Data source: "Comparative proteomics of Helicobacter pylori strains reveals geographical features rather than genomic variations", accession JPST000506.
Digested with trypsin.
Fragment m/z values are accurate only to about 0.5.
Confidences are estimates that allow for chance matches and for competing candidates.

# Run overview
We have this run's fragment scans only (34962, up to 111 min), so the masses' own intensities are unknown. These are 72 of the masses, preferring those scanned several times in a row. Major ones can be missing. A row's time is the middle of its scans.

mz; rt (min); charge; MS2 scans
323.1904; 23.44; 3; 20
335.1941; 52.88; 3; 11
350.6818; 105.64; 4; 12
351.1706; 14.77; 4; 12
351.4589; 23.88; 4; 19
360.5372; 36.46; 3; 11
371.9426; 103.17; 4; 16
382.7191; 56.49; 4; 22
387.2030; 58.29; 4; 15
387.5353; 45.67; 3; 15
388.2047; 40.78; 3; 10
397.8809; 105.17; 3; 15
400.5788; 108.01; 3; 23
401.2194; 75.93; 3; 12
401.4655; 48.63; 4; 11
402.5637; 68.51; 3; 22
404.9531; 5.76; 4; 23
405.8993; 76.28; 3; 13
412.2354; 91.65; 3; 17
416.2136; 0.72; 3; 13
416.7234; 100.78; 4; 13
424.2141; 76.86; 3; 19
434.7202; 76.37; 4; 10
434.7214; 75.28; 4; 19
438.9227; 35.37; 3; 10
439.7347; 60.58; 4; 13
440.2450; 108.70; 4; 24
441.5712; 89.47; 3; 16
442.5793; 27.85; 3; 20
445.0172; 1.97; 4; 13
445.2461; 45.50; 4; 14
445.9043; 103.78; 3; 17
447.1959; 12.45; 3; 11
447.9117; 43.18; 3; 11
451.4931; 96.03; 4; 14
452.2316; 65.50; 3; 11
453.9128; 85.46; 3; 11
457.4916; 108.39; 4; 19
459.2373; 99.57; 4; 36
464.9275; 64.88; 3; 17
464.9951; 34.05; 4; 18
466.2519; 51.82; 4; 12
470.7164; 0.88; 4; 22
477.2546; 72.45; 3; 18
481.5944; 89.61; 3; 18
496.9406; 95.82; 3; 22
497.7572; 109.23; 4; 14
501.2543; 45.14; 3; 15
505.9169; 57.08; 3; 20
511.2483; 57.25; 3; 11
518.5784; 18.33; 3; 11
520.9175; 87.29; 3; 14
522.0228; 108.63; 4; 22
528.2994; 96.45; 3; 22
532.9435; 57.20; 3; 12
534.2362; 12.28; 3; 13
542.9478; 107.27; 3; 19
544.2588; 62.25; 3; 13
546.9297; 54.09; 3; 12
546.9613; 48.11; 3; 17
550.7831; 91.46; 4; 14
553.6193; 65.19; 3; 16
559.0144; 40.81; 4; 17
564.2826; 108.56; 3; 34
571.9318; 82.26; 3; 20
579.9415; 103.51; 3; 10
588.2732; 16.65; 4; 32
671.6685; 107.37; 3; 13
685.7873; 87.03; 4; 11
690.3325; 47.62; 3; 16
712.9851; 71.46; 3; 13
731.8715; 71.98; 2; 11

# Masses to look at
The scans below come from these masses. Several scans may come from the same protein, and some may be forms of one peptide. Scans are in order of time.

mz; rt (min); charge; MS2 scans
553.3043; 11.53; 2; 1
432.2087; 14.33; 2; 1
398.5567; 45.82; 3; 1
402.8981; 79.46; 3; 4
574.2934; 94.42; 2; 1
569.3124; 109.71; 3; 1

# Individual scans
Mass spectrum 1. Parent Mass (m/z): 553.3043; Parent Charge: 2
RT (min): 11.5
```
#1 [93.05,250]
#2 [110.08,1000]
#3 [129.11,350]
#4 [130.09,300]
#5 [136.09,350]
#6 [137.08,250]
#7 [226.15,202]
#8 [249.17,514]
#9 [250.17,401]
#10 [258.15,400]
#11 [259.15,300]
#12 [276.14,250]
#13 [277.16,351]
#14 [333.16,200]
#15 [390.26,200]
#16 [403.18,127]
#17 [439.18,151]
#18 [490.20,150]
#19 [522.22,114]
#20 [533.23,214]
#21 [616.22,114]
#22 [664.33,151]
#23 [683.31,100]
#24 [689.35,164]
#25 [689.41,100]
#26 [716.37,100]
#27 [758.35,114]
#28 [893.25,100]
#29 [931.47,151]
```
Assigned peaks:
mz,ion
276.14,y2 +EK
333.16,y3 +G
390.26,y4 +G
616.22,y6 +LL
277.16,b2 +EF
490.20,b4 +VN
716.37,b6 +LL
129.11,y1-H2O
258.15,y2-H2O
249.17,a2
931.47,a9
Proposed peptide: EFVNLLGGEK [0.99]
From: Site-specific DNA-methyltransferase (EC574_05470, A0A438ZHE5)

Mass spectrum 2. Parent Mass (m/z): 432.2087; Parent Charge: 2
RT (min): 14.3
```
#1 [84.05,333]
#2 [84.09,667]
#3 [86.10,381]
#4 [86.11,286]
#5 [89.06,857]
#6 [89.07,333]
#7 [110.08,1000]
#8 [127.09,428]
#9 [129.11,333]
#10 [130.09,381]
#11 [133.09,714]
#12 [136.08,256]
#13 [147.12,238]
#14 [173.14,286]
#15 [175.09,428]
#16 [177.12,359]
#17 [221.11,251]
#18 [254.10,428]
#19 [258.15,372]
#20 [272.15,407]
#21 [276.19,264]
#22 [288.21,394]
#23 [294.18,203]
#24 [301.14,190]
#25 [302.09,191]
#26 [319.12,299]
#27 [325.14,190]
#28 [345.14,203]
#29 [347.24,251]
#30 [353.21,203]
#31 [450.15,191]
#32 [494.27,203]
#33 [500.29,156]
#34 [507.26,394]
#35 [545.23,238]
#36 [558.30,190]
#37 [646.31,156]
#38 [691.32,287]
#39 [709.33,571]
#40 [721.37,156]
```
Assigned peaks:
mz,ion
147.12,y1 +K
319.12,y3 +DG
450.15,y4 +M
258.15,b2 +EQ
545.23,b4 +RM
129.11,y1-H2O
301.14,y3-H2O
302.09,y3-NH3
Proposed peptide: EQRMDGK [0.90]
From: Adhesin-binding fucosylated histo-blood group (babB, Q6U2D3)

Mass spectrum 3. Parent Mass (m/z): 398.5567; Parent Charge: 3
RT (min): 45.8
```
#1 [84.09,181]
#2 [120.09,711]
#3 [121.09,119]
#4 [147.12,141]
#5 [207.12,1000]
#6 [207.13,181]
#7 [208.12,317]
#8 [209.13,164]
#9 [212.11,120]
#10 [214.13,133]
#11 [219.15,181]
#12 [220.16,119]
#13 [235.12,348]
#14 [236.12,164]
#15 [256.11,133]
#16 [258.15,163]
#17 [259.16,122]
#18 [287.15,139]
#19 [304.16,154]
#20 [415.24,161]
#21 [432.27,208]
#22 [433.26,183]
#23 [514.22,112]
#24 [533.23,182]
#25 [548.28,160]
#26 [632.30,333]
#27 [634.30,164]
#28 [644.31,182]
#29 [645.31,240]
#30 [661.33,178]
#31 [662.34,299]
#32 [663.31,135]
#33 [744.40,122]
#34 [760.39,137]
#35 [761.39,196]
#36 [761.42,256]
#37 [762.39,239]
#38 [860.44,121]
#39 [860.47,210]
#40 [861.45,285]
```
Assigned peaks:
mz,ion
147.12,y1 +K
212.11,b2-H2O
258.15,b5-H2O^2 or y5-H2O^2
415.24,b4-NH3 or y4-NH3
432.27,y4 or b4
533.23,y5 or b5
644.31,y6-NH3 or b6-NH3
661.33,y6 or b6
744.40,b7-H2O or y7-H2O
762.39,y7 or b7
Proposed peptide: TKTTTQTIDGK [0.99]
From: Outer membrane beta-barrel protein (C2842_06455, A0AAC8SBB3)

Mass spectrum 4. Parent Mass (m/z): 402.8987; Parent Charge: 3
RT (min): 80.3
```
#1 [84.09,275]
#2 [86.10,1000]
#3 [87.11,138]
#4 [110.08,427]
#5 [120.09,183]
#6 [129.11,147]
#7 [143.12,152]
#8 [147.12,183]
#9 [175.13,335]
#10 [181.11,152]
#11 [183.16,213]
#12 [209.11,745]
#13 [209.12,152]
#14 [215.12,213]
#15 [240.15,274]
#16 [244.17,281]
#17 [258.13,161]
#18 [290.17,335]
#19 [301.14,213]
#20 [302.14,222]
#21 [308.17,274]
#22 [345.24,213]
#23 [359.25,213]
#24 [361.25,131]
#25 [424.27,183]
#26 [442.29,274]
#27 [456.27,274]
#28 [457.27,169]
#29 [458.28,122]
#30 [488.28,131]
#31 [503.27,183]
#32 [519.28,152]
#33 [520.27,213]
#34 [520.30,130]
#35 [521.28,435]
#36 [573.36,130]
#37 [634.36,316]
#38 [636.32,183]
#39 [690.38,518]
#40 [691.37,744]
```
Assigned peaks:
mz,ion
147.12,y1 +K
183.16,y3^2 +AF
521.28,y4 +R
634.36,y5 +I
361.25,y6^2 +S
519.28,y9^2 +SVE
258.13,b3 +GLS
573.36,b6 +VES
129.11,y1-H2O
503.27,y4-H2O
240.15,b3-H2O
143.12,a2
86.10,Imm-L/I
120.09,Imm-F
Proposed peptide: GLSVESIRAFK [0.99]
From: DNA primase (dnaG, A0A1A9H6I8)

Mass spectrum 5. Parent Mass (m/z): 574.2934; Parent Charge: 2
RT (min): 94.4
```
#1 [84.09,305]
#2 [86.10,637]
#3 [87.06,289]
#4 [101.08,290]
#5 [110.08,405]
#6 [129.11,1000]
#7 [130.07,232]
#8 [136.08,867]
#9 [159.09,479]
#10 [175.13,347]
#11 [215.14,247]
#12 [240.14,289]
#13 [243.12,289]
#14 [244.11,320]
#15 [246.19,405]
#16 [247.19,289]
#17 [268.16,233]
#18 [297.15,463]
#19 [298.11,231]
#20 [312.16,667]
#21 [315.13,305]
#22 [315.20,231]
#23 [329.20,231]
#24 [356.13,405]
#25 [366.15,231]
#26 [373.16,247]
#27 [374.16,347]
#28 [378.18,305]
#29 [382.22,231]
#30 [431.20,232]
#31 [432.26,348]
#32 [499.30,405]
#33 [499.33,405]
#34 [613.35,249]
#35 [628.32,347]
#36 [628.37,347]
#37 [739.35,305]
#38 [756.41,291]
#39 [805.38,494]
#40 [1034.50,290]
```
Assigned peaks:
mz,ion
244.11,y2 +PK
315.13,y3 +A
628.32,y6 +LSI
373.16,b3 +ENE
129.11,y1-H2O
297.15,y3-H2O
356.13,b3-NH3
86.10,Imm-L/I
Proposed peptide: ENEFLSIAPK [0.90]
From: Copper resistance outer membrane protein CrdB (crdB, A0AAE7DUB6)

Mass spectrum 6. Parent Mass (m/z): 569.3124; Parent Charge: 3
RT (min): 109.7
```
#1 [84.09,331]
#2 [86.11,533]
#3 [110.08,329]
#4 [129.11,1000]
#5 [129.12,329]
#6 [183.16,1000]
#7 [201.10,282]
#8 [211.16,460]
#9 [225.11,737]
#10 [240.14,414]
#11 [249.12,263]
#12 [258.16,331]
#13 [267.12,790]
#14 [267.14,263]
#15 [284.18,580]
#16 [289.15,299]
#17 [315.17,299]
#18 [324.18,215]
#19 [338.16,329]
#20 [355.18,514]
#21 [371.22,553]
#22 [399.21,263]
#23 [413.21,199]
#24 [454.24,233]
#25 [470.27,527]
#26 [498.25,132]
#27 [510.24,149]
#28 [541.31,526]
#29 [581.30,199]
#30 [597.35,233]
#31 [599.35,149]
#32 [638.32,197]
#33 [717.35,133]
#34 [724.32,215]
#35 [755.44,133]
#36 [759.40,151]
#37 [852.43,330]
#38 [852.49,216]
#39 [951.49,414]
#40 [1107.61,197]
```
Assigned peaks:
mz,ion
498.25,y8^2
1107.61,y9 +L
258.16,b2 +QE
371.22,b3 +I
599.35,b5 +LD
413.21,b7^2 +LI
470.27,b8^2 +N
129.11,y1-H2O
240.14,b2-H2O
581.30,b5-H2O
86.11,Imm-L/I
Proposed peptide: QEILDLINDETKFK [0.90]
From: Labile enterotoxin output A (DD776_03965, A0A496JCH2)

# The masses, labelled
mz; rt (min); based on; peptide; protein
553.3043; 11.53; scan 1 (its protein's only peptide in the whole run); EFVNLLGGEK; Site-specific DNA-methyltransferase (A0A438ZHE5) (rests on one peptide)
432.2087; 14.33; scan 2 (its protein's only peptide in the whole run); EQRMDGK; babB (rests on one peptide)
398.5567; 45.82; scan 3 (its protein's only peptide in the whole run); TKTTTQTIDGK; Outer membrane beta-barrel protein (A0AAC8SBB3) (rests on one peptide)
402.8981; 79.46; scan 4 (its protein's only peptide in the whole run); GLSVESIRAFK; dnaG (rests on one peptide)
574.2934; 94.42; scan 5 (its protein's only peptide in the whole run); ENEFLSIAPK; crdB (rests on one peptide)
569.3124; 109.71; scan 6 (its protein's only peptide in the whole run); QEILDLINDETKFK; Labile enterotoxin output A (A0A496JCH2) (rests on one peptide)